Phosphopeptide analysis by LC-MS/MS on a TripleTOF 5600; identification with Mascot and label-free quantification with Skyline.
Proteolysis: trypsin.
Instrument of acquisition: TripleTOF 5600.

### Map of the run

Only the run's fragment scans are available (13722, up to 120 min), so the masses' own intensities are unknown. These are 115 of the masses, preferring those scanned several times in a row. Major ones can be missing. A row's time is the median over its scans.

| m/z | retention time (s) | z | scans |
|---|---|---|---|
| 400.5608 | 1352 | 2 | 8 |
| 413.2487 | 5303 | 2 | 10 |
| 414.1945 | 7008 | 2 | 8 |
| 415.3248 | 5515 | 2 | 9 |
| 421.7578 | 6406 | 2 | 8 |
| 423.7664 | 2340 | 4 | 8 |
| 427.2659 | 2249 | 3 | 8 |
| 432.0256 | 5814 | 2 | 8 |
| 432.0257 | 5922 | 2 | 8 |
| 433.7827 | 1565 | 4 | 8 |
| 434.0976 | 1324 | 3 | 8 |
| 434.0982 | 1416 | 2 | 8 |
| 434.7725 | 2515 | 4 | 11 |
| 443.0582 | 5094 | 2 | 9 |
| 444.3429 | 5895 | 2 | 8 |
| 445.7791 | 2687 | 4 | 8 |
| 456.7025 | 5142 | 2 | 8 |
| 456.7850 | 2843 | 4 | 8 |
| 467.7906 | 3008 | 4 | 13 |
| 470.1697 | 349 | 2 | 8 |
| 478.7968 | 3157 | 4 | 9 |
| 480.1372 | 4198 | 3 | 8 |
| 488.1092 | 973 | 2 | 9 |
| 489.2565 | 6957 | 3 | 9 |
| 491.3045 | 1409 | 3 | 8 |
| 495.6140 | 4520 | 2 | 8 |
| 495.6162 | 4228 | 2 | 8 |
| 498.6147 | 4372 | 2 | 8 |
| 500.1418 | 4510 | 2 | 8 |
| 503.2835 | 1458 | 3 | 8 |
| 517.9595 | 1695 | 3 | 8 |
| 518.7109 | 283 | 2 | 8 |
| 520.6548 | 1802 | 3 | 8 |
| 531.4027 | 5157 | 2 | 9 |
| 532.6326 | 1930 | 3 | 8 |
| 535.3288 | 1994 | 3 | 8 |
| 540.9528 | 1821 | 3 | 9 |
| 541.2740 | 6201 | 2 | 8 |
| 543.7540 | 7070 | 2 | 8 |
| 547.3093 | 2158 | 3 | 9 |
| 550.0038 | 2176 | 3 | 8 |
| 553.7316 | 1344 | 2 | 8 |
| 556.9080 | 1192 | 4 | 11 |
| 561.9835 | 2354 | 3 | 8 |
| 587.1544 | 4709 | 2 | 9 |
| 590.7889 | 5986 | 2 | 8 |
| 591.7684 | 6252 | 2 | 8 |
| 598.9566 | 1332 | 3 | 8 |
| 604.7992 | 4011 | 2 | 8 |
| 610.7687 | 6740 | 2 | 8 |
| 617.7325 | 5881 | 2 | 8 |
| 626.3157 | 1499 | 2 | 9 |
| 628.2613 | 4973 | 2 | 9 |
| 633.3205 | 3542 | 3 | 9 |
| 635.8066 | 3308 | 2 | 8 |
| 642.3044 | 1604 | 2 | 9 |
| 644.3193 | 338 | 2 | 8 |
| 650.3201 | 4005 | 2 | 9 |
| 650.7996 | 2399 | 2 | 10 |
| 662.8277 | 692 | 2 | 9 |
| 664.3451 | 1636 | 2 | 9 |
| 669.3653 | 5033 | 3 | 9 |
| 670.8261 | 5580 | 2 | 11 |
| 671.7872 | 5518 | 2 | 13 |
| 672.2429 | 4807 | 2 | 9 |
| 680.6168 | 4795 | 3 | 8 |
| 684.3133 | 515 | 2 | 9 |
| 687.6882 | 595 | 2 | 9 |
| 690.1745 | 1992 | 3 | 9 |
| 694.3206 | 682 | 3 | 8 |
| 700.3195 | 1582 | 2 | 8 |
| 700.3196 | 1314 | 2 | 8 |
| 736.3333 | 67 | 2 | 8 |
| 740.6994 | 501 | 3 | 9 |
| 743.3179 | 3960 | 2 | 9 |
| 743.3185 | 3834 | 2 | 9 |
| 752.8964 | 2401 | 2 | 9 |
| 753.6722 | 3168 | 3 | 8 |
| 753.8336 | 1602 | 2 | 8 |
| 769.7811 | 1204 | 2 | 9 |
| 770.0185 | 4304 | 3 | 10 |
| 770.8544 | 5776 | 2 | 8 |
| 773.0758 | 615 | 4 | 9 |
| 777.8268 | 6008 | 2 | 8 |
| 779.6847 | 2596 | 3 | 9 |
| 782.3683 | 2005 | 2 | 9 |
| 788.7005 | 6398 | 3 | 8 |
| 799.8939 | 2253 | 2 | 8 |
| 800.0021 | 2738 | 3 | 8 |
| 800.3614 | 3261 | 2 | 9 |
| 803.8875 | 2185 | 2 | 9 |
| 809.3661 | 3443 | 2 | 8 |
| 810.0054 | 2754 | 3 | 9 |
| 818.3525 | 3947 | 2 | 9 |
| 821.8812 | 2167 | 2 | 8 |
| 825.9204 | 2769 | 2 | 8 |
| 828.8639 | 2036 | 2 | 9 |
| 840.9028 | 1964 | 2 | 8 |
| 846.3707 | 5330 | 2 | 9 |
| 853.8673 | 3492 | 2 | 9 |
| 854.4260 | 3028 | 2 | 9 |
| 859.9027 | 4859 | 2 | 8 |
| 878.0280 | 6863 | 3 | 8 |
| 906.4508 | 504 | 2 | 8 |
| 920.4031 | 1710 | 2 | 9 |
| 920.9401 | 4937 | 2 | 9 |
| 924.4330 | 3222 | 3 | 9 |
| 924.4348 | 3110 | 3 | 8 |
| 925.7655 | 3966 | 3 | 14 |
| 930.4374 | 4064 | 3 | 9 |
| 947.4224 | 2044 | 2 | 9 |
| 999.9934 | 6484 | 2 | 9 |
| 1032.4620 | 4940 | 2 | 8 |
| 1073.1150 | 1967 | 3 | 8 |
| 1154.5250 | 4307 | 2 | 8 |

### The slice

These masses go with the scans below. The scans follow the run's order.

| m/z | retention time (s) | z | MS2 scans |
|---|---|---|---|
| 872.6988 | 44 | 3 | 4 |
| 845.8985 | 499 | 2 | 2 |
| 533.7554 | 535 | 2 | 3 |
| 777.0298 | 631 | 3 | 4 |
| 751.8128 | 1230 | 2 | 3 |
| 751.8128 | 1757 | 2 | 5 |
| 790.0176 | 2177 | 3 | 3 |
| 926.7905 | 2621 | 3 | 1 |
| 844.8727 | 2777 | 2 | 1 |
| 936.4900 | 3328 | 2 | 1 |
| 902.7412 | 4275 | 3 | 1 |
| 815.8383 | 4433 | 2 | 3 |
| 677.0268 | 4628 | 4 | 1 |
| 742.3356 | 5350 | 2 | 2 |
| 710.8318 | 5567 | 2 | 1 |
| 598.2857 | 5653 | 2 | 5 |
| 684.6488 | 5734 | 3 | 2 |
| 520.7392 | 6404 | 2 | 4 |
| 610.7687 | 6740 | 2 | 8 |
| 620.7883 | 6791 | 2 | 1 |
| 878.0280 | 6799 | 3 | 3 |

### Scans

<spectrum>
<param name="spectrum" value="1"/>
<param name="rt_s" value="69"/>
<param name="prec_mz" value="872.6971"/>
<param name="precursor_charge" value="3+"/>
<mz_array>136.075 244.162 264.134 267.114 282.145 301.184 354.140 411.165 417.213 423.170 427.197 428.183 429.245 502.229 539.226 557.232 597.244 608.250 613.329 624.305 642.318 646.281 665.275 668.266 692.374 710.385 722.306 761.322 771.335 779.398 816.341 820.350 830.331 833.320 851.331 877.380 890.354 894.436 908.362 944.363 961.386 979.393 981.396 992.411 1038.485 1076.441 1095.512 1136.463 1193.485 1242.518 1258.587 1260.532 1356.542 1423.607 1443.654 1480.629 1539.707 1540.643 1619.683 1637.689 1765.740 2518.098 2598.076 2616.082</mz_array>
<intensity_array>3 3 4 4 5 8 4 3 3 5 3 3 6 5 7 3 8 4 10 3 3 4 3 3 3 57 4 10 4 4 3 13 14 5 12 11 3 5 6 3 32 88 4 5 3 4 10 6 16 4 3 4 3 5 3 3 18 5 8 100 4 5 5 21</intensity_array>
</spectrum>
Peptide: MYQGGAGGEGAPPSYGGSDS(ph)PPSGAGPK
Assignment confidence: secure, 99%
Other possibilities: none in contention
Matched peaks:
Imm-Y	136.075
y2+	244.162
int. PPS-H2O	264.134
a2+	267.114
int. PPS	282.145
y3+	301.184
b3+	423.170
y5+	429.245
int. PPSYG	502.229
y13++	597.244
b6+	608.250
y7+	613.329
b7+	665.275
y8-H2O+	692.374
y8+	710.385
y9-H3PO4+	779.398
b9-H2O+	833.320
b9+	851.331
y9+	877.380
b10-H2O+	890.354
y10-H3PO4+	894.436
b10+	908.362
b11-H2O+	961.386
b11+	979.393
y10+	992.411
y12-H3PO4+	1038.485
b12+	1076.441
y13-H3PO4+	1095.512
y12+	1136.463
y13+	1193.485
b14-H2O+	1242.518
y14-H3PO4+	1258.587
b14+	1260.532
y14+	1356.542
b15+	1423.607
b16+	1480.629
y17-H3PO4+	1539.707
y16+	1540.643
y17-H2O+	1619.683
y17+	1637.689
y19+	1765.740
precursor+	2616.082

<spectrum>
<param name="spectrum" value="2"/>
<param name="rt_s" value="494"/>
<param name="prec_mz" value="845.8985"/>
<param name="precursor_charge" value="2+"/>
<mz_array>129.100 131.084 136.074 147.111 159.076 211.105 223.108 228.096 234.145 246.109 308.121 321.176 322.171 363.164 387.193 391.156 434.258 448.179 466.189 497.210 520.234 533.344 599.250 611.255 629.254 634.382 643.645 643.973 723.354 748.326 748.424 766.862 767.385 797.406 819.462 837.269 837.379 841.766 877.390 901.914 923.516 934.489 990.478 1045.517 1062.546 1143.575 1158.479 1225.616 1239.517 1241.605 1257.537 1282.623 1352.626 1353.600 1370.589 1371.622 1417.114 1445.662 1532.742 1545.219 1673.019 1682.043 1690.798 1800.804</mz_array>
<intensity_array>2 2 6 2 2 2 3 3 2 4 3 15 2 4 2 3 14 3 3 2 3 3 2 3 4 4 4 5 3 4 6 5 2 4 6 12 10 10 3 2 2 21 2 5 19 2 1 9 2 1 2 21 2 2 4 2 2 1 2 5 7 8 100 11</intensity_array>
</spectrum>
Peptide: SASYGYQDANTVISSK
Assignment confidence: secure, 99%
Other possibilities: none in contention
Matched peaks:
a2+	131.084
Imm-Y	136.074
y1+	147.111
b2+	159.076
b3-H2O+	228.096
y2+	234.145
b3+	246.109
y3+	321.176
b4-H2O+	391.156
y4+	434.258
b5-H2O+	448.179
b5+	466.189
b6-H2O+	611.255
b6+	629.254
y6+	634.382
y13++	723.354
y7+	748.424
y14++	766.862
y8+	819.462
precursor-NH3++	837.379
y9+	934.489
y10-NH3+	1045.517
y10+	1062.546
b11+	1158.479
y11+	1225.616
b12-H2O+	1239.517
b12+	1257.537
y12+	1282.623
b13-H2O+	1352.626
b13-NH3+	1353.600
y13+	1445.662
y14+	1532.742
precursor+	1690.798

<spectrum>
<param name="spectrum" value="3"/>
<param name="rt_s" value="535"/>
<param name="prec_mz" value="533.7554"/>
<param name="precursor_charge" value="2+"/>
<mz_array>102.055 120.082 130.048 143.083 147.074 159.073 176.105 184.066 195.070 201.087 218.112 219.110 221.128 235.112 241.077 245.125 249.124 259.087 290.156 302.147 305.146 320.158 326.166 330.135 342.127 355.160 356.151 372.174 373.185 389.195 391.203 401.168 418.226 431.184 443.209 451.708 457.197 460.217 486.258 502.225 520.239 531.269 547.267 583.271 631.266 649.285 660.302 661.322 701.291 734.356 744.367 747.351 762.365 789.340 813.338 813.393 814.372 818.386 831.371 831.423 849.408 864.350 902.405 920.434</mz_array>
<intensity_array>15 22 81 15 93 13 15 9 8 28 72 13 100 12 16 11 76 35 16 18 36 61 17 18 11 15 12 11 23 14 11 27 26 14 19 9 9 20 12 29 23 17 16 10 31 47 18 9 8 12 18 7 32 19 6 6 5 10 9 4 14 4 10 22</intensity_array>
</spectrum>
Peptide: TFAAEEISAQ
Assignment confidence: secure, 99%
Other possibilities: none in contention
Matched peaks:
Imm-E	102.055
Imm-F	120.082
y1-NH3+	130.048
y1+	147.074
y2-NH3+	201.087
y2+	218.112
a2+	221.128
b2+	249.124
b3-H2O+	302.147
y3+	305.146
b3+	320.158
int. EEI	372.174
b4-H2O+	373.185
b4+	391.203
int. AAEE	401.168
y4+	418.226
b5-H2O+	502.225
b5+	520.239
y5+	547.267
b6-H2O+	631.266
b6+	649.285
b7-H2O+	744.367
y7+	747.351
b7+	762.365
y8+	818.386
b8+	849.408
b9+	920.434

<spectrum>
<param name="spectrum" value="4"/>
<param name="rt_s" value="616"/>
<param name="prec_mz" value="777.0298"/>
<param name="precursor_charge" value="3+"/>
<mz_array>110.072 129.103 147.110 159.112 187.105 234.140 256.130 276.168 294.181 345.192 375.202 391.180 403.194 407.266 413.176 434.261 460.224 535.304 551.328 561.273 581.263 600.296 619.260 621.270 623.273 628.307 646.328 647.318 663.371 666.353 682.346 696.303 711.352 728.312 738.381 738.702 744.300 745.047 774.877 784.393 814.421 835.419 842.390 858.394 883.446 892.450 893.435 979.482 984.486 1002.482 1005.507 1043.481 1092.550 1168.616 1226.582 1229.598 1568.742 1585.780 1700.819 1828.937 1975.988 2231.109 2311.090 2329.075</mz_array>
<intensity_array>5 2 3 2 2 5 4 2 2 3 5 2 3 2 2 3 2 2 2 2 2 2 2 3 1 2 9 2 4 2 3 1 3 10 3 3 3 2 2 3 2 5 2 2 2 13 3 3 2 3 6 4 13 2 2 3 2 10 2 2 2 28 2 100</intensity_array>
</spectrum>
Peptide: SVS(ph)FKDPASTHSLGGDQTSISK
Assignment confidence: favoured, 70%
Other possibilities: S(ph)VSFKDPASTHSLGGDQTSISK (outside chance, 25%)
Matched peaks (first sequence):
Imm-H	110.072
y1-H2O+	129.103
y1+	147.110
a2+	159.112
b2+	187.105
b3-H3PO4+	256.130
b4-H3PO4+	403.194
int. STHS	413.176
y4+	434.261
y5+	535.304
b11++	619.260
b6-H3PO4+	646.328
y6+	663.371
b6+	744.300
y16-H2O++	784.393
b8-H3PO4+	814.421
y8+	835.419
y17-NH3++	842.390
y9+	892.450
y19-H2O++	979.482
b10-H3PO4+	1002.482
y10+	1005.507
y11+	1092.550
b12-H3PO4+	1226.582
y12+	1229.598
b16-H3PO4+	1568.742
y16+	1585.780
y17+	1700.819
y18+	1828.937
y19+	1975.988
precursor+	2329.075

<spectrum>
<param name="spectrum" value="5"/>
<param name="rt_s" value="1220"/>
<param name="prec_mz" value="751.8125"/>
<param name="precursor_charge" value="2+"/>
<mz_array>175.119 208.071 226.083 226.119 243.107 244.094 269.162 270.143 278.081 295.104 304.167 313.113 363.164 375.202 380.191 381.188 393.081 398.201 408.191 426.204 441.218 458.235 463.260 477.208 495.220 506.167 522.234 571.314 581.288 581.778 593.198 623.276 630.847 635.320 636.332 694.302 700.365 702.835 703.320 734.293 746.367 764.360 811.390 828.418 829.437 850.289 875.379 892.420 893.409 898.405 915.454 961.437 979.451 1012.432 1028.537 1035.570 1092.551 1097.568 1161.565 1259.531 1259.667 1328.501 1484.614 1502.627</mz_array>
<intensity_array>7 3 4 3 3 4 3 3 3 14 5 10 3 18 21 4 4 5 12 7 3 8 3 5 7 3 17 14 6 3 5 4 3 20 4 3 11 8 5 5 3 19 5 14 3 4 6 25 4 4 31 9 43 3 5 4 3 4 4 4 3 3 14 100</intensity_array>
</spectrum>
Peptide: ENS(ph)LSQELM(ox)AER
Assignment confidence: secure, 99%
Other possibilities: none in contention
Matched peaks:
y1+	175.119
b2-H2O+	226.083
b2+	244.094
y2+	304.167
b3-H3PO4+	313.113
y3+	375.202
b3-H2O+	393.081
b4-H3PO4+	426.204
y4-CH4SO+	458.235
b4-H2O+	506.167
y4+	522.234
y10-H3PO4++	581.288
b5-H2O+	593.198
y5+	635.320
y6-CH4SO+	700.365
precursor-H3PO4++	702.835
y6+	764.360
y7-CH4SO+	828.418
b7-H2O+	850.289
y7-NH3+	875.379
y7+	892.420
y8-CH4SO+	915.454
y8-H2O+	961.437
y8+	979.451
y9-CH4SO+	1028.537
y9+	1092.551
y10-H3PO4+	1161.565
y10+	1259.531
b11+	1328.501
precursor+	1502.627

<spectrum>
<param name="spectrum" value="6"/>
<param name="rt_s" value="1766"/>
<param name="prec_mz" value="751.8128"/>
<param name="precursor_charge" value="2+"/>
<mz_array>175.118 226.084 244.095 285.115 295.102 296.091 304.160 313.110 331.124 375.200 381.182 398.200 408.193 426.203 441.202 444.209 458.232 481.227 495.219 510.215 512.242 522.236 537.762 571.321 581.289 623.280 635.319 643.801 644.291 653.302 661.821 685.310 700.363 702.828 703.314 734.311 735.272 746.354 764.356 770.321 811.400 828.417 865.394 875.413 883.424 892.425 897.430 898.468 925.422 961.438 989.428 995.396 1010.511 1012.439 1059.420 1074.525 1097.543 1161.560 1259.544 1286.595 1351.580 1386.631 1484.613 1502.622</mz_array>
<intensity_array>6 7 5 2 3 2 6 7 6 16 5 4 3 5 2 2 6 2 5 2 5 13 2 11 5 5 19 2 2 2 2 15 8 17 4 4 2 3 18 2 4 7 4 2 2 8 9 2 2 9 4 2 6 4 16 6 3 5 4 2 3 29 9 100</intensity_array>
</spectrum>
The same precursor as scan 5, but 9 min later. A modification may sit on another residue here, which would move the fragments between the two sites. Recurring here: that scan's y1+, y2+, y3+, y4+, y5+, y6+, y7+ and y10+.
Peptide: ENSLS(ph)QELM(ox)AER
Assignment confidence: secure, 99%
Other possibilities: none in contention
Matched peaks:
y1+	175.118
b2-H2O+	226.084
b2+	244.095
y2+	304.160
b3-H2O+	313.110
b3+	331.124
y3+	375.200
b4-H2O+	426.203
b4+	444.209
y8-H3PO4++	481.227
y4+	522.236
y9-H3PO4++	537.762
y5-CH4SO+	571.321
y10-H3PO4++	581.289
y5+	635.319
y6-CH4SO+	700.363
precursor-H3PO4++	702.828
y6-H2O+	746.354
y6+	764.356
b7-H3PO4+	770.321
y7-CH4SO+	828.417
b8-H3PO4+	883.424
y7+	892.425
y8-H3PO4+	961.438
y8+	1059.420
y9-H3PO4+	1074.525
y10-H3PO4+	1161.560
y10+	1259.544
precursor+	1502.622

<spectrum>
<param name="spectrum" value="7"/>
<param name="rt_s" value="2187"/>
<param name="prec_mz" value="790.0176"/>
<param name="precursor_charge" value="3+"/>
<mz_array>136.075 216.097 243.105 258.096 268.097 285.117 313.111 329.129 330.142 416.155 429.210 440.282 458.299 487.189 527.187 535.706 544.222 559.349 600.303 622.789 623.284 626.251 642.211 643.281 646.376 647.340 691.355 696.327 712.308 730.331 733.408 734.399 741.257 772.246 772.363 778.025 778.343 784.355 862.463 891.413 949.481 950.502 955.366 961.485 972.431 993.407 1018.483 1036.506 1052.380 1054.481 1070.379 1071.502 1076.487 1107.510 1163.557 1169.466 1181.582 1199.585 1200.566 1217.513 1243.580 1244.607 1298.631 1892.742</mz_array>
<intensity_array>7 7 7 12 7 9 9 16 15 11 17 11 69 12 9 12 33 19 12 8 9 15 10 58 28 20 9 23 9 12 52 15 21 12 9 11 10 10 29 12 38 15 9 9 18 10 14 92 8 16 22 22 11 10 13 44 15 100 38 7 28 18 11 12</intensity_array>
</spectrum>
Peptide: SQS(ph)MGAVSNQVYSSESSTPTLK
Assignment confidence: favoured, 70%
Other possibilities: S(ph)QSMGAVSNQVYSSESSTPTLK (outside chance, 25%)
Matched peaks (first sequence):
Imm-Y	136.075
b2+	216.097
b3-H3PO4+	285.117
int. SNQ	330.142
b4-H3PO4+	416.155
int. VSNQ	429.210
y4-H2O+	440.282
y4+	458.299
b6-H3PO4+	544.222
y5+	559.349
y11++	600.303
b7-H3PO4+	643.281
y6+	646.376
b8-H3PO4+	730.331
y7+	733.408
b7+	741.257
precursor-NH3+++	784.355
y8+	862.463
y9+	949.481
b10-H3PO4+	972.431
y10+	1036.506
b10-H2O+	1052.380
b10+	1070.379
b11-H3PO4+	1071.502
b11+	1169.466
y11-H2O+	1181.582
y11+	1199.585
y12+	1298.631
b18-H2O+	1892.742

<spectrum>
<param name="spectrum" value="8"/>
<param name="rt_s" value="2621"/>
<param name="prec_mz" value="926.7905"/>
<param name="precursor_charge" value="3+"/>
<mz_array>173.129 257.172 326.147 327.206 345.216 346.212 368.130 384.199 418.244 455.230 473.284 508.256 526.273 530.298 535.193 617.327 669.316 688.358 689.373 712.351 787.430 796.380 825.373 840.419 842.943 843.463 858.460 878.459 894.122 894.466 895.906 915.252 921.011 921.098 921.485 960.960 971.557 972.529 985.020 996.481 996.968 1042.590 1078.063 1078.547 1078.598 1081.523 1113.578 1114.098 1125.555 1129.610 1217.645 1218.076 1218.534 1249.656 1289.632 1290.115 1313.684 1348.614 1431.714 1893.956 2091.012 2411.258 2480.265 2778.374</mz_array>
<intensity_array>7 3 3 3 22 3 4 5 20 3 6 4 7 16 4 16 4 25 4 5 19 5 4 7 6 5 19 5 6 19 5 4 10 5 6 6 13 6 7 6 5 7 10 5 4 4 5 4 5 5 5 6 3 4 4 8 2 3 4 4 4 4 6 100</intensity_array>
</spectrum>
Peptide: TVS(ph)GGAAWQRPGVTNSSALAVASGQPTK
Assignment confidence: probable, 95%
Other possibilities: none in contention
Matched peaks:
a2+	173.129
y3-H2O+	327.206
y3+	345.216
b6-H3PO4+	455.230
y5+	530.298
b6-H2O+	535.193
y6+	617.327
y7+	688.358
b8-H3PO4+	712.351
y8+	787.430
b16++	825.373
y18++	842.943
y9+	858.460
precursor-H3PO4+++	894.122
b18-NH3++	895.906
y19++	921.011
precursor-NH3+++	921.098
b19++	960.960
y10+	971.557
y20++	985.020
b20++	996.481
y11+	1042.590
y21++	1078.063
b22++	1081.523
y22++	1113.578
y12+	1129.610
b13-H3PO4+	1249.656
y26++	1289.632
y14-NH3+	1313.684
b20-H3PO4+	1893.956
b21+	2091.012
y25+	2411.258
y26-H3PO4+	2480.265
precursor+	2778.374

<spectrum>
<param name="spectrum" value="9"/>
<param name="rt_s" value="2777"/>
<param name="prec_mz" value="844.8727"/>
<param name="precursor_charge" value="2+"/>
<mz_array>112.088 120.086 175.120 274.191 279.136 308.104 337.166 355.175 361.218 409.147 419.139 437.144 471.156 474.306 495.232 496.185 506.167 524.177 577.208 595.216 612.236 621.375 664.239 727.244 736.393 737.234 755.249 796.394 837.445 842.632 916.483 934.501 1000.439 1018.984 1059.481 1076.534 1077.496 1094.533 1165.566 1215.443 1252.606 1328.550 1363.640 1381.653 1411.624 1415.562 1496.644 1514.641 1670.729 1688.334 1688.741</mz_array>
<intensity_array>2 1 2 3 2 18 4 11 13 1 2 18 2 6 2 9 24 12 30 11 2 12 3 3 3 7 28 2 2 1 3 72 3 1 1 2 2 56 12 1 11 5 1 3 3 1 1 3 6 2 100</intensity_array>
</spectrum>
Peptide: RC(triox)ESAC(cam)PTDFLSVR
Assignment confidence: probable, 90%
Other possibilities: none in contention
Matched peaks:
Imm-R-NH3	112.088
y1+	175.120
y2+	274.191
b2+	308.104
y3+	361.218
a3+	409.147
b3-H2O+	419.139
b3+	437.144
y4+	474.306
a4+	496.185
b4-H2O+	506.167
b4+	524.177
b5-H2O+	577.208
b5+	595.216
y5+	621.375
y6+	736.393
b6-H2O+	737.234
b6+	755.249
y7+	837.445
y8-H2O+	916.483
y8+	934.501
y9-H2O+	1076.534
y9-NH3+	1077.496
y9+	1094.533
y10+	1165.566
b10+	1215.443
y11+	1252.606
y12-H2O+	1363.640
y12+	1381.653
b12+	1415.562
b13+	1514.641
precursor+	1688.741

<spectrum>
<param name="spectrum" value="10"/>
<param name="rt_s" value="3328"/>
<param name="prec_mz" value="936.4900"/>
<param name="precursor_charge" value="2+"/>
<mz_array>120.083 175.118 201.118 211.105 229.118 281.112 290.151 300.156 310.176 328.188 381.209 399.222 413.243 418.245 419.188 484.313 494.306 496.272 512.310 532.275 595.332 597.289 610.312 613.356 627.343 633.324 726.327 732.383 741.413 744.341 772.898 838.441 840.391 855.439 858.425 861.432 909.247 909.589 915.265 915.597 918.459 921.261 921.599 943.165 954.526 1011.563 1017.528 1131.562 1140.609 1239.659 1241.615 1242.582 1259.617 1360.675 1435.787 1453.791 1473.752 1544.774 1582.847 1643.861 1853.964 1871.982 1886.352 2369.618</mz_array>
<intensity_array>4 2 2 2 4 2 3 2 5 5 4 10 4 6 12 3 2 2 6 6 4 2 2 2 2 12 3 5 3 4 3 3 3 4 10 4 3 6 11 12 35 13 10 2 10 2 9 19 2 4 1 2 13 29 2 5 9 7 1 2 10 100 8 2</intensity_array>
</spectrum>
Peptide: EVVALTQNVGEVTIEDR
Assignment confidence: secure, 99%
Other possibilities: none in contention
Matched peaks:
y1+	175.118
b2-H2O+	211.105
b2+	229.118
y2+	290.151
b3-H2O+	310.176
b3+	328.188
b4-H2O+	381.209
b4+	399.222
y3+	419.188
a5+	484.313
b5-H2O+	494.306
b5+	512.310
y4+	532.275
b6+	613.356
y5+	633.324
y6+	732.383
b7+	741.413
y14++	772.898
b8-NH3+	838.441
y7+	861.432
y8+	918.459
b9+	954.526
b10+	1011.563
y9+	1017.528
y10+	1131.562
b11+	1140.609
b12+	1239.659
y11-H2O+	1241.615
y11-NH3+	1242.582
y11+	1259.617
y12+	1360.675
b14-H2O+	1435.787
b14+	1453.791
y13+	1473.752
y14+	1544.774
b15+	1582.847
y15+	1643.861
precursor+	1871.982

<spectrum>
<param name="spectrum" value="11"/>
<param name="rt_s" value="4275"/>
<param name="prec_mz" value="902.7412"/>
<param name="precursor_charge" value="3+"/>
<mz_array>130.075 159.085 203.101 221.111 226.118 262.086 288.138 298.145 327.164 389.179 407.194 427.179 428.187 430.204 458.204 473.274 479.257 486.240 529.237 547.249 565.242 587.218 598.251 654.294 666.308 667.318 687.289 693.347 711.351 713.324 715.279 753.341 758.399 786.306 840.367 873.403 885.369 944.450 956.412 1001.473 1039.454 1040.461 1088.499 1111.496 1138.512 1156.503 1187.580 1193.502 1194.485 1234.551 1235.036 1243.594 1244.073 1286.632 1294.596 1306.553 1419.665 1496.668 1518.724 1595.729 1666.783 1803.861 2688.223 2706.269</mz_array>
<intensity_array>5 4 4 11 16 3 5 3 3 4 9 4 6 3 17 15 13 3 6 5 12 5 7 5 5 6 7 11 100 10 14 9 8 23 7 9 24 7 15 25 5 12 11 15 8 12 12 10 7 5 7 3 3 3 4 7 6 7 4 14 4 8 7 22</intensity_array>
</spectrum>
Peptide: MTPQPGVPAEEC(cam)GAAVAAESSTGTWTT
Assignment confidence: probable, 90%
Other possibilities: none in contention
Matched peaks:
y2-H2O+	203.101
y2+	221.111
int. TPQ	327.164
y3-H2O+	389.179
y3+	407.194
b4+	458.204
y5-H2O+	547.249
int. PAEEC(cam)	587.218
y6+	666.308
b7-H2O+	693.347
b7+	711.351
y7+	753.341
y8+	840.367
y10+	1040.461
y11+	1111.496
b15+	1496.668
b16+	1595.729
b17+	1666.783

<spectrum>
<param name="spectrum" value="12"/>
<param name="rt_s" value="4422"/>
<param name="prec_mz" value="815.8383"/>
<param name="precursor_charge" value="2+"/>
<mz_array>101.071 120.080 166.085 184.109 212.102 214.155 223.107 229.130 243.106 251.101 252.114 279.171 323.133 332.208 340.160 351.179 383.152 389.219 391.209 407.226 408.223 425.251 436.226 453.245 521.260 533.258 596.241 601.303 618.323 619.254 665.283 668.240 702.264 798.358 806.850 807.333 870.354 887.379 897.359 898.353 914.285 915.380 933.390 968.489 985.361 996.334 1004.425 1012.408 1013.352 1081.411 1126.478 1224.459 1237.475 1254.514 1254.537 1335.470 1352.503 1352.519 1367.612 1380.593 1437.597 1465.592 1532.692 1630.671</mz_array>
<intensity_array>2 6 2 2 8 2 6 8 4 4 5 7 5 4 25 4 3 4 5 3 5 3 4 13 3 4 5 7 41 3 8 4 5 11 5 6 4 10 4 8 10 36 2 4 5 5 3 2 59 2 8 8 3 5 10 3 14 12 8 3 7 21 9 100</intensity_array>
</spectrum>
Peptide: SYS(ph)NMHNVPNQLF
Assignment confidence: probable, 95%
Other possibilities: none in contention
Matched peaks:
Imm-Q	101.071
Imm-F	120.080
y1+	166.085
int. PN-CO	184.109
int. PN	212.102
a2+	223.107
int. NQ	243.106
b2+	251.101
y2+	279.171
int. PNQ	340.160
int. HNV	351.179
y3-H2O+	389.219
y3+	407.226
int. PNQL	453.245
y5-NH3+	601.303
y5+	618.323
b11-NH3++	668.240
b6-H3PO4+	702.264
precursor-H2O++	806.850
precursor-NH3++	807.333
b7+	914.285
b8-H3PO4+	915.380
y8+	968.489
a8+	985.361
b8-NH3+	996.334
b8+	1013.352
b10-H3PO4+	1126.478
b10+	1224.459
b11-H3PO4+	1254.537
b11-NH3+	1335.470
b11+	1352.503
b12-H3PO4+	1367.612
y11+	1380.593
a12+	1437.597
b12+	1465.592
precursor+	1630.671

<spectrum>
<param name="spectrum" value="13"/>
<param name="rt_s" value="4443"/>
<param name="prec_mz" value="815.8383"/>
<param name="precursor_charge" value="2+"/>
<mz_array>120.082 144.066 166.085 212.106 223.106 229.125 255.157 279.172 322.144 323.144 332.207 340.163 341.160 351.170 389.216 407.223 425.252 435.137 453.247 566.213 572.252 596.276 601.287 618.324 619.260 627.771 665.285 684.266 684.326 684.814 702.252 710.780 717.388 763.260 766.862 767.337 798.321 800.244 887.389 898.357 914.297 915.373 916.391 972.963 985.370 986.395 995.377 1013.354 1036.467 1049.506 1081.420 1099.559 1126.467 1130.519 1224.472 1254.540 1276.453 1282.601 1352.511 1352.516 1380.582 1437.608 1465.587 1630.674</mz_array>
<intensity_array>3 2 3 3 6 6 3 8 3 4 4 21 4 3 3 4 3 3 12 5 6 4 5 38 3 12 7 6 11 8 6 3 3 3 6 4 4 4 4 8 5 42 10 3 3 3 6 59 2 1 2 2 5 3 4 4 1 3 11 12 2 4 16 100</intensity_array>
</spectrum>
The same precursor as scan 12 and at about the same time. Recurring here: that scan's b10+, b11+, b12+, y1+, y2+, y3+, y5+ and y11+.
Peptide: SYS(ph)NMHNVPNQLF
Assignment confidence: probable, 95%
Other possibilities: S(ph)YSNMHNVPNQLF (outside chance, 5%)
Matched peaks (first sequence):
Imm-F	120.082
y1+	166.085
a2+	223.106
y2+	279.172
int. PNQ	340.163
y3-H2O+	389.216
y3+	407.223
int. PNQL	453.247
y5-NH3+	601.287
y5+	618.324
b11-H3PO4++	627.771
y6+	717.388
precursor-H3PO4++	766.862
b6+	800.244
b7+	914.297
b8-H3PO4+	915.373
b8+	1013.354
b10-H3PO4+	1126.467
b10+	1224.472
b11-H3PO4+	1254.540
y11-H3PO4+	1282.601
b11+	1352.511
y11+	1380.582
b12+	1465.587
precursor+	1630.674

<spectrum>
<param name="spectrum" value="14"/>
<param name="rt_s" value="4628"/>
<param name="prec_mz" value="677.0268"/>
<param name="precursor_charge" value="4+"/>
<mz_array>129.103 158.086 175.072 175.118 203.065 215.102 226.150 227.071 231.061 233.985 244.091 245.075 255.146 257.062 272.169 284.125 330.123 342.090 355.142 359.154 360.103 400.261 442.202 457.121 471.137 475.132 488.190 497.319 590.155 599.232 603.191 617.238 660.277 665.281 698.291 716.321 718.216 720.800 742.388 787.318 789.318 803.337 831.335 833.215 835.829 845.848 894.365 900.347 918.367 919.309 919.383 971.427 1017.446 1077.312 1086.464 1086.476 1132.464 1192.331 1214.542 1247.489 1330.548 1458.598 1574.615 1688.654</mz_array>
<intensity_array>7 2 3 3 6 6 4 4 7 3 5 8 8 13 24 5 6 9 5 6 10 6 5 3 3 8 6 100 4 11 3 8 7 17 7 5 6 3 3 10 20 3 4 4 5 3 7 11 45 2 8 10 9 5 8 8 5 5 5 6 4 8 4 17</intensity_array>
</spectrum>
Peptide: DSVKDDEEVDDEDQDDDEDPKPR
Assignment confidence: secure, 99%
Other possibilities: none in contention
Matched peaks:
a2+	175.072
y1+	175.118
b2+	203.065
int. VD	215.102
int. DD	231.061
int. DQ	244.091
int. DE	245.075
y2-NH3+	255.146
y2+	272.169
b3-H2O+	284.125
int. DDE-H2O	342.090
int. KDD	359.154
int. DDE	360.103
y3+	400.261
int. DDED	475.132
y4+	497.319
b6+	660.277
y11++	665.281
y12-H2O++	720.800
y13++	787.318
b7+	789.318
y14-H2O++	835.829
y15++	894.365
b8-H2O+	900.347
b8+	918.367
y8+	971.427
b9+	1017.446
y9+	1086.464
b10+	1132.464
y10+	1214.542
b11+	1247.489
y12+	1458.598
y14+	1688.654

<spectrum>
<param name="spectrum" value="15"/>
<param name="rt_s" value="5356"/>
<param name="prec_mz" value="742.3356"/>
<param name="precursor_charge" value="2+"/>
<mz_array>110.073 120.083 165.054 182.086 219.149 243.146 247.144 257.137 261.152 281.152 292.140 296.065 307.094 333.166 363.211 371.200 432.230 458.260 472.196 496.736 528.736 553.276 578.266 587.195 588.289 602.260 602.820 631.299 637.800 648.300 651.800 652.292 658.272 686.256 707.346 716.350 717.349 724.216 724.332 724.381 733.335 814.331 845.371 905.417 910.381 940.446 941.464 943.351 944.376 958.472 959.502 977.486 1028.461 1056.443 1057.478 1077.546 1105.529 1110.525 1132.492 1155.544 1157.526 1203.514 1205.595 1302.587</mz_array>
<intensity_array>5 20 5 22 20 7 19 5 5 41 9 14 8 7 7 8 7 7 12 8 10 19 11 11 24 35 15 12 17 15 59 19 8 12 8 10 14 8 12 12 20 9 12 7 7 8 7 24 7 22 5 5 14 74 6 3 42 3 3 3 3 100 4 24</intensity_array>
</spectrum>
Peptide: GAS(ph)PGHVQELFVY
Assignment confidence: secure, 99%
Other possibilities: none in contention
Matched peaks:
Imm-H	110.073
Imm-F	120.083
int. FV-CO	219.149
int. FV	247.144
y2+	281.152
int. PGH	292.140
b3+	296.065
b9++	472.196
b10++	528.736
b11-H3PO4++	553.276
b6+	587.195
b7-H3PO4+	588.289
b11++	602.260
b12-H3PO4++	602.820
b12++	651.800
a7+	658.272
b7+	686.256
b8-H3PO4+	716.350
precursor-H2O++	733.335
b8+	814.331
b9+	943.351
b10-H3PO4+	958.472
a10+	1028.461
b10+	1056.443
b11-H3PO4+	1105.529
b11+	1203.514
b12+	1302.587

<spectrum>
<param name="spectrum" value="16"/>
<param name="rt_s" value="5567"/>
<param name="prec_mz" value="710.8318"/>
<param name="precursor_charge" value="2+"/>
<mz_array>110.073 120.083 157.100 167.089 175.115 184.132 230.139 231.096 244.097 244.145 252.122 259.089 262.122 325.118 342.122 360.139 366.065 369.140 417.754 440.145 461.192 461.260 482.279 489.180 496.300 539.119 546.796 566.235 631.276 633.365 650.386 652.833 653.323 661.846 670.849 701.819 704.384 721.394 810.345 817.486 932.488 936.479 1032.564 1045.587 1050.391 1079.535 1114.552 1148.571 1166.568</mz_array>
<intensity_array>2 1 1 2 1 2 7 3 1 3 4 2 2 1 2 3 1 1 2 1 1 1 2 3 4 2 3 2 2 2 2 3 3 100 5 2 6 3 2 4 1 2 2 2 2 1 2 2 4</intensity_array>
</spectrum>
Peptide: TEEELAHLRS(ph)R
Assignment confidence: secure, 99%
Other possibilities: none in contention
Matched peaks:
Imm-H	110.073
b2+	231.096
y2-H3PO4+	244.145
int. EE	259.089
y2+	342.122
b3+	360.139
y7-H3PO4++	417.754
y8-H3PO4++	482.279
b4+	489.180
y9-H3PO4++	546.796
y5-H3PO4+	650.386
precursor-H3PO4++	661.846
precursor-H2O++	701.819
y7+	932.488
b9+	1079.535
b10-H3PO4+	1148.571

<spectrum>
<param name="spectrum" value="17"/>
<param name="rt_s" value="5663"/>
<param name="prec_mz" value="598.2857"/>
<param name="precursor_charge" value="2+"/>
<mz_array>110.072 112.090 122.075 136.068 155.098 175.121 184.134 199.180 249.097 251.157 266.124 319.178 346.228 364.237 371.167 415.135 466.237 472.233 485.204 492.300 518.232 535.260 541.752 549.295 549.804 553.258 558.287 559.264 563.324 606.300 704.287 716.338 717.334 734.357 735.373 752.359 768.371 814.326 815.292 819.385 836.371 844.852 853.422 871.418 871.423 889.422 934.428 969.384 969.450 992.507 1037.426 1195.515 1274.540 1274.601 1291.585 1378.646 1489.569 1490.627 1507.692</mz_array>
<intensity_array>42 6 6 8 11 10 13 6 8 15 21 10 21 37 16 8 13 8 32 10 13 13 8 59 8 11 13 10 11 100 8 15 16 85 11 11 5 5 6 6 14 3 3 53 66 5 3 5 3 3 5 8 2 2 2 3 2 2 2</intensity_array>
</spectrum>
Peptide: LLHQAS(ph)FGSR
Assignment confidence: secure, 99%
Other possibilities: none in contention
Matched peaks:
Imm-H	110.072
y1+	175.121
a2+	199.180
y3+	319.178
b3-H2O+	346.228
b3+	364.237
y4+	466.237
y8++	485.204
b4+	492.300
y5-H3PO4+	535.260
y9++	541.752
precursor-H3PO4++	549.295
b5+	563.324
y6-H3PO4+	606.300
y6+	704.287
y7-H3PO4+	734.357
y7-H2O+	814.326
y8-H3PO4+	871.418
b8+	934.428
y8+	969.384

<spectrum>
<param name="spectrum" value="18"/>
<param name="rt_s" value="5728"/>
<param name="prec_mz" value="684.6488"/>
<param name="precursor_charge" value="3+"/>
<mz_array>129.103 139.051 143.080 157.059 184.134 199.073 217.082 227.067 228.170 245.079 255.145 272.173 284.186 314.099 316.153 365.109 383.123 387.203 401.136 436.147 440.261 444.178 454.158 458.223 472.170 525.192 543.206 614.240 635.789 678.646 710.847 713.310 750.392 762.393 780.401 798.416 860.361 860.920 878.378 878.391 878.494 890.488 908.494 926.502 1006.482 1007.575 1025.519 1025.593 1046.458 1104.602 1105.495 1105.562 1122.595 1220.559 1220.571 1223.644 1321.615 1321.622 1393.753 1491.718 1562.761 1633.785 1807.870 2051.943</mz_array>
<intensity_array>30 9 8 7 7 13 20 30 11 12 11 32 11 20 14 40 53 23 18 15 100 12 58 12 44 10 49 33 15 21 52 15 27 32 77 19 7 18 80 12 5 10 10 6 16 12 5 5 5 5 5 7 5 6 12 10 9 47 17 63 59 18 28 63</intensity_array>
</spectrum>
Peptide: EDSSAAAVTDVKPSS(ph)SPAPR
Assignment confidence: uncertain, 45%
Other possibilities: EDSSAAAVTDVKPSSS(ph)PAPR (uncertain, 40%); EDSSAAAVTDVKPS(ph)SSPAPR (outside chance, 10%)
Matched peaks (first sequence):
int. AA	143.080
a2+	217.082
b2-H2O+	227.067
int. VK	228.170
b2+	245.079
y2-NH3+	255.145
y2+	272.173
b3-H2O+	314.099
int. VTD	316.153
b4-H2O+	401.136
y4+	440.261
b5-H2O+	472.170
b6-H2O+	543.206
b7-H2O+	614.240
precursor-H2O+++	678.646
y13++	710.847
b8-H2O+	713.310
y8-H3PO4+	780.401
y8-H2O+	860.361
y17++	860.920
y8+	878.378
y9-H3PO4+	908.494
y9+	1006.482
y10-H3PO4+	1007.575
b11+	1046.458
y11-H3PO4+	1122.595
y11+	1220.571
y12-H3PO4+	1223.644
y12+	1321.615
y14-H3PO4+	1393.753
y14+	1491.718
y15+	1562.761
y16+	1633.785
y18+	1807.870
precursor+	2051.943

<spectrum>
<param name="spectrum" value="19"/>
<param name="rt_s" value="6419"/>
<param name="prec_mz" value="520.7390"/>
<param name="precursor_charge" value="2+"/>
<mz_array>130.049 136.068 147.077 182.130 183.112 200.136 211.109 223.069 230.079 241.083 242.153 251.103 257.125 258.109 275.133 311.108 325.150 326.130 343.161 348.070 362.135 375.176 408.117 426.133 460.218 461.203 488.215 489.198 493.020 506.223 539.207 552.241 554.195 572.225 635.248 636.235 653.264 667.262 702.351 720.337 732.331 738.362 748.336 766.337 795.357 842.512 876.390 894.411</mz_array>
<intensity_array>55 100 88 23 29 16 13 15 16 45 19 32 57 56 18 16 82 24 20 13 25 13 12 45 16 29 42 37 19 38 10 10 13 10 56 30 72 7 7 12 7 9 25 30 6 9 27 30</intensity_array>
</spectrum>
Peptide: QVDYM(ox)IQQ
Assignment confidence: secure, 99%
Other possibilities: none in contention
Matched peaks:
y1-NH3+	130.049
y1+	147.077
a2+	200.136
b2-NH3+	211.109
y2-H2O+	257.125
y2-NH3+	258.109
y2+	275.133
int. YM(ox)	311.108
b3-H2O+	325.150
b3-NH3+	326.130
b3+	343.161
int. DYM(ox)	426.133
b4-H2O+	488.215
b4-NH3+	489.198
b4+	506.223
b5-H2O+	635.248
b5-NH3+	636.235
b5+	653.264
b6-CH4SO+	702.351
b6-H2O+	748.336
b6+	766.337
b7-H2O+	876.390
b7+	894.411

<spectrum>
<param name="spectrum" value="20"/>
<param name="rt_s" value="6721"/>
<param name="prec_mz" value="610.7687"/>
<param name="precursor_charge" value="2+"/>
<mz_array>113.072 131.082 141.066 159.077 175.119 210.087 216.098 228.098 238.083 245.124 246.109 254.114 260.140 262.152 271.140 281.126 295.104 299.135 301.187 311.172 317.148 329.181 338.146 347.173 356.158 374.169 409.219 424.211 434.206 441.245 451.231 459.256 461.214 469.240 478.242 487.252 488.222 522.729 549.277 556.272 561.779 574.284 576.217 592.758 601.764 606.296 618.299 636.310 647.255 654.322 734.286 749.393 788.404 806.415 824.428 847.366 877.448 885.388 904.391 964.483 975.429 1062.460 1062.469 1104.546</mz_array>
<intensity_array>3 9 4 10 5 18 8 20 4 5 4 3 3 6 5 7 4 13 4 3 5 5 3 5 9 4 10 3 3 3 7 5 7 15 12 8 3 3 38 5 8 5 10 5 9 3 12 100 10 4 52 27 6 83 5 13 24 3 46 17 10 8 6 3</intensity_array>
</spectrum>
Peptide: GTSAGLSAS(ph)FSR
Assignment confidence: secure, 99%
Other possibilities: none in contention
Matched peaks:
a2+	131.082
b2-H2O+	141.066
b2+	159.077
y1+	175.119
int. SAG	216.098
b3-H2O+	228.098
y2-NH3+	245.124
b3+	246.109
y2+	262.152
b4-H2O+	299.135
b4+	317.148
int. SAGL	329.181
b5-H2O+	356.158
b5+	374.169
y3+	409.219
a6+	459.256
b6-H2O+	469.240
y4-H3PO4+	478.242
b6+	487.252
y9++	488.222
y10-H2O++	522.729
y5-H3PO4+	549.277
b7-H2O+	556.272
precursor-H3PO4++	561.779
b7+	574.284
y4+	576.217
precursor-H2O++	601.764
y6-H3PO4+	636.310
y5+	647.255
y6+	734.286
y7-H3PO4+	749.393
y8-H3PO4+	806.415
y7+	847.366
y9-H3PO4+	877.448
y8+	904.391
y10-H3PO4+	964.483
y9+	975.429
y10+	1062.460

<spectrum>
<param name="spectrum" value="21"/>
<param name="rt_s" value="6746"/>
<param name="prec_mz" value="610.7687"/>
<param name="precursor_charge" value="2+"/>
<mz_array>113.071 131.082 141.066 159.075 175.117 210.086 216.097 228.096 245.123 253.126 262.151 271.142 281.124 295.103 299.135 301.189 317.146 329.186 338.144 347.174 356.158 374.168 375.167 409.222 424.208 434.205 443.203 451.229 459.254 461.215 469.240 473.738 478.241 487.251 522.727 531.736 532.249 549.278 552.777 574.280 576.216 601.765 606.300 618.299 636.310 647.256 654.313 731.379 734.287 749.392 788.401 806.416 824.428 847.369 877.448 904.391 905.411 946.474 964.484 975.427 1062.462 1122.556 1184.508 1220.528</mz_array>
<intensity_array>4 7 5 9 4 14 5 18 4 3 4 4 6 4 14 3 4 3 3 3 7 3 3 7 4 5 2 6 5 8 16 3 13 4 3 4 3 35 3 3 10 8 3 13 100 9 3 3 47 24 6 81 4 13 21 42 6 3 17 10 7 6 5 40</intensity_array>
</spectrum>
Same precursor as scan 20 and at about the same time. The peaks in common include that scan's y3+, y4+, y5+, y6+, y7+, y8+, y9+ and y10+.
Peptide: GTSAGLSAS(ph)FSR
Assignment confidence: secure, 99%
Other possibilities: none in contention
Matched peaks:
a2+	131.082
b2-H2O+	141.066
b2+	159.075
y1+	175.117
int. SAG	216.097
b3-H2O+	228.096
y2-NH3+	245.123
y2+	262.151
b4-H2O+	299.135
b4+	317.146
b5-H2O+	356.158
b5+	374.168
y3+	409.222
a6+	459.254
b6-H2O+	469.240
y4-H3PO4+	478.241
b6+	487.251
y10-H2O++	522.727
y10++	531.736
y5-H3PO4+	549.278
b7+	574.280
y4+	576.216
precursor-H2O++	601.765
y6-H3PO4+	636.310
y5+	647.256
y6+	734.287
y7-H3PO4+	749.392
y8-H3PO4+	806.416
y7+	847.369
y9-H3PO4+	877.448
y8+	904.391
y10-H3PO4+	964.484
y9+	975.427
y10+	1062.462
precursor+	1220.528

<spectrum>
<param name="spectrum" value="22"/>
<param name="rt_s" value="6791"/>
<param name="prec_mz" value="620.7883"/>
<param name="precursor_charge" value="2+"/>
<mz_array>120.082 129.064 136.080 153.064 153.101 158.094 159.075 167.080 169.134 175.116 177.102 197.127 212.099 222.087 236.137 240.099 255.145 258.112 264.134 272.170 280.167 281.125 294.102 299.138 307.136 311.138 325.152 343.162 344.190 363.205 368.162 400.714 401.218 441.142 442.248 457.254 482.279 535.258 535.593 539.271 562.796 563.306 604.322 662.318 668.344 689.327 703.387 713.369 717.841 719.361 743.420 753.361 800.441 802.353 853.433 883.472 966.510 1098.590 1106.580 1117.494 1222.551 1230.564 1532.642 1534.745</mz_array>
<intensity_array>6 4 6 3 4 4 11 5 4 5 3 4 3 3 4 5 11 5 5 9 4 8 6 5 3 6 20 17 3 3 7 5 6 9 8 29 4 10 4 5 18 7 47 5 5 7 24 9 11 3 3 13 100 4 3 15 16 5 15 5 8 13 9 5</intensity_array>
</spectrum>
Peptide: TGTT(ph)PVFGQPR
Assignment confidence: secure, 98%
Other possibilities: none in contention
Matched peaks:
Imm-F	120.082
y1-NH3+	158.094
b2+	159.075
int. PV-CO	169.134
y1+	175.116
int. PV	197.127
y2-NH3+	255.145
y2+	272.170
b4-H3PO4+	343.162
int. PVFG	401.218
b4+	441.142
y8-H3PO4++	442.248
y4+	457.254
y5+	604.322
y6+	703.387
y7+	800.441
y8-H3PO4+	883.472

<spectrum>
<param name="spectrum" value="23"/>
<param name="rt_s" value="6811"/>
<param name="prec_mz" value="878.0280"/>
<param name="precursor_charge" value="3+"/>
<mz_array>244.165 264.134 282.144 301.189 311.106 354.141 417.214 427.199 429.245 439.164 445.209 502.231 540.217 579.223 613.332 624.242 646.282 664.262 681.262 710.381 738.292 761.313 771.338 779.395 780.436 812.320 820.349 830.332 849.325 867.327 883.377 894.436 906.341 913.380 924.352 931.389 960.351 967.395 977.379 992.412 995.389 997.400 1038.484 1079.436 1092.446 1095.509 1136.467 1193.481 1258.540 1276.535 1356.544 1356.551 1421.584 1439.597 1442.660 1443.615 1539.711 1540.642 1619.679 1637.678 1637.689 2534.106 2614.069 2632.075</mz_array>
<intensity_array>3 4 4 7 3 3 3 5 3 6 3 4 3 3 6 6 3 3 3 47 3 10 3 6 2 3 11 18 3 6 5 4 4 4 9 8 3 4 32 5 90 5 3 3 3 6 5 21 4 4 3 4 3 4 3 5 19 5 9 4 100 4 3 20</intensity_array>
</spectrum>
Compared with scan 1, this peptide measures about 15.99 Da heavier. Shared peaks include scan 1's y7+, y8+, y10+, y12+, y13+, y14+, y16+ and y17+. Moved by the same mass: that scan's b3+ to 439.164, b6+ to 624.242, b7+ to 681.262, b9+ to 867.327, b10+ to 924.352.
Peptide: M(ox)YQGGAGGEGAPPSYGGSDS(ph)PPSGAGPK
Assignment confidence: secure, 99%
Other possibilities: none in contention
Matched peaks:
y2+	244.165
int. PPS-H2O	264.134
int. PPS	282.144
y3+	301.189
b2+	311.106
y5+	429.245
b3+	439.164
int. PPSY	445.209
int. PPSYG	502.231
y11++	540.217
y7+	613.332
b6+	624.242
b7+	681.262
y8+	710.381
b8+	738.292
y9-H3PO4+	779.395
b9-H2O+	849.325
b9+	867.327
y19++	883.377
y10-H3PO4+	894.436
b10-H2O+	906.341
b10+	924.352
b11-CH4SO+	931.389
y21-H2O++	967.395
b11-H2O+	977.379
y10+	992.412
b11+	995.389
y12-H3PO4+	1038.484
y11+	1079.436
b12+	1092.446
y13-H3PO4+	1095.509
y12+	1136.467
y13+	1193.481
b14-H2O+	1258.540
b14+	1276.535
y14+	1356.544
b15-H2O+	1421.584
b15+	1439.597
y16-H3PO4+	1442.660
y17-H3PO4+	1539.711
y16+	1540.642
y17-H2O+	1619.679
y17+	1637.689
precursor+	2632.075

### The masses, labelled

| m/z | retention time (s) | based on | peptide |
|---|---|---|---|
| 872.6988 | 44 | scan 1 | MYQGGAGGEGAPPSYGGSDS(ph)PPSGAGPK |
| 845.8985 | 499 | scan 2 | SASYGYQDANTVISSK |
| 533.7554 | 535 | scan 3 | TFAAEEISAQ |
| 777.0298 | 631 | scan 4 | SVS(ph)FKDPASTHSLGGDQTSISK (site uncertain) |
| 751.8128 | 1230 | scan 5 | ENS(ph)LSQELM(ox)AER |
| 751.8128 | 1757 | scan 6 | ENSLS(ph)QELM(ox)AER |
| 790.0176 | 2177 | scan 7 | SQS(ph)MGAVSNQVYSSESSTPTLK (site uncertain) |
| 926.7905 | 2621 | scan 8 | TVS(ph)GGAAWQRPGVTNSSALAVASGQPTK |
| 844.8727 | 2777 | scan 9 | RC(triox)ESAC(cam)PTDFLSVR |
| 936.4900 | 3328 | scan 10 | EVVALTQNVGEVTIEDR |
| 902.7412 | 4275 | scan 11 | MTPQPGVPAEEC(cam)GAAVAAESSTGTWTT |
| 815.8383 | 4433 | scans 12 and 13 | SYS(ph)NMHNVPNQLF |
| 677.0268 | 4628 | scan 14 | DSVKDDEEVDDEDQDDDEDPKPR |
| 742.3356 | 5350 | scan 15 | GAS(ph)PGHVQELFVY |
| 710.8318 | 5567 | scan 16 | TEEELAHLRS(ph)R |
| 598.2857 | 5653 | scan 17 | LLHQAS(ph)FGSR |
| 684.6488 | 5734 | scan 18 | EDSSAAAVTDVKPSS(ph)SPAPR (site uncertain) |
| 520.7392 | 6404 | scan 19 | QVDYM(ox)IQQ |
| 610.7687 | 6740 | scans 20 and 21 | GTSAGLSAS(ph)FSR |
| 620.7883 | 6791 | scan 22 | TGTT(ph)PVFGQPR |
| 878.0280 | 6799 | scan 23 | M(ox)YQGGAGGEGAPPSYGGSDS(ph)PPSGAGPK |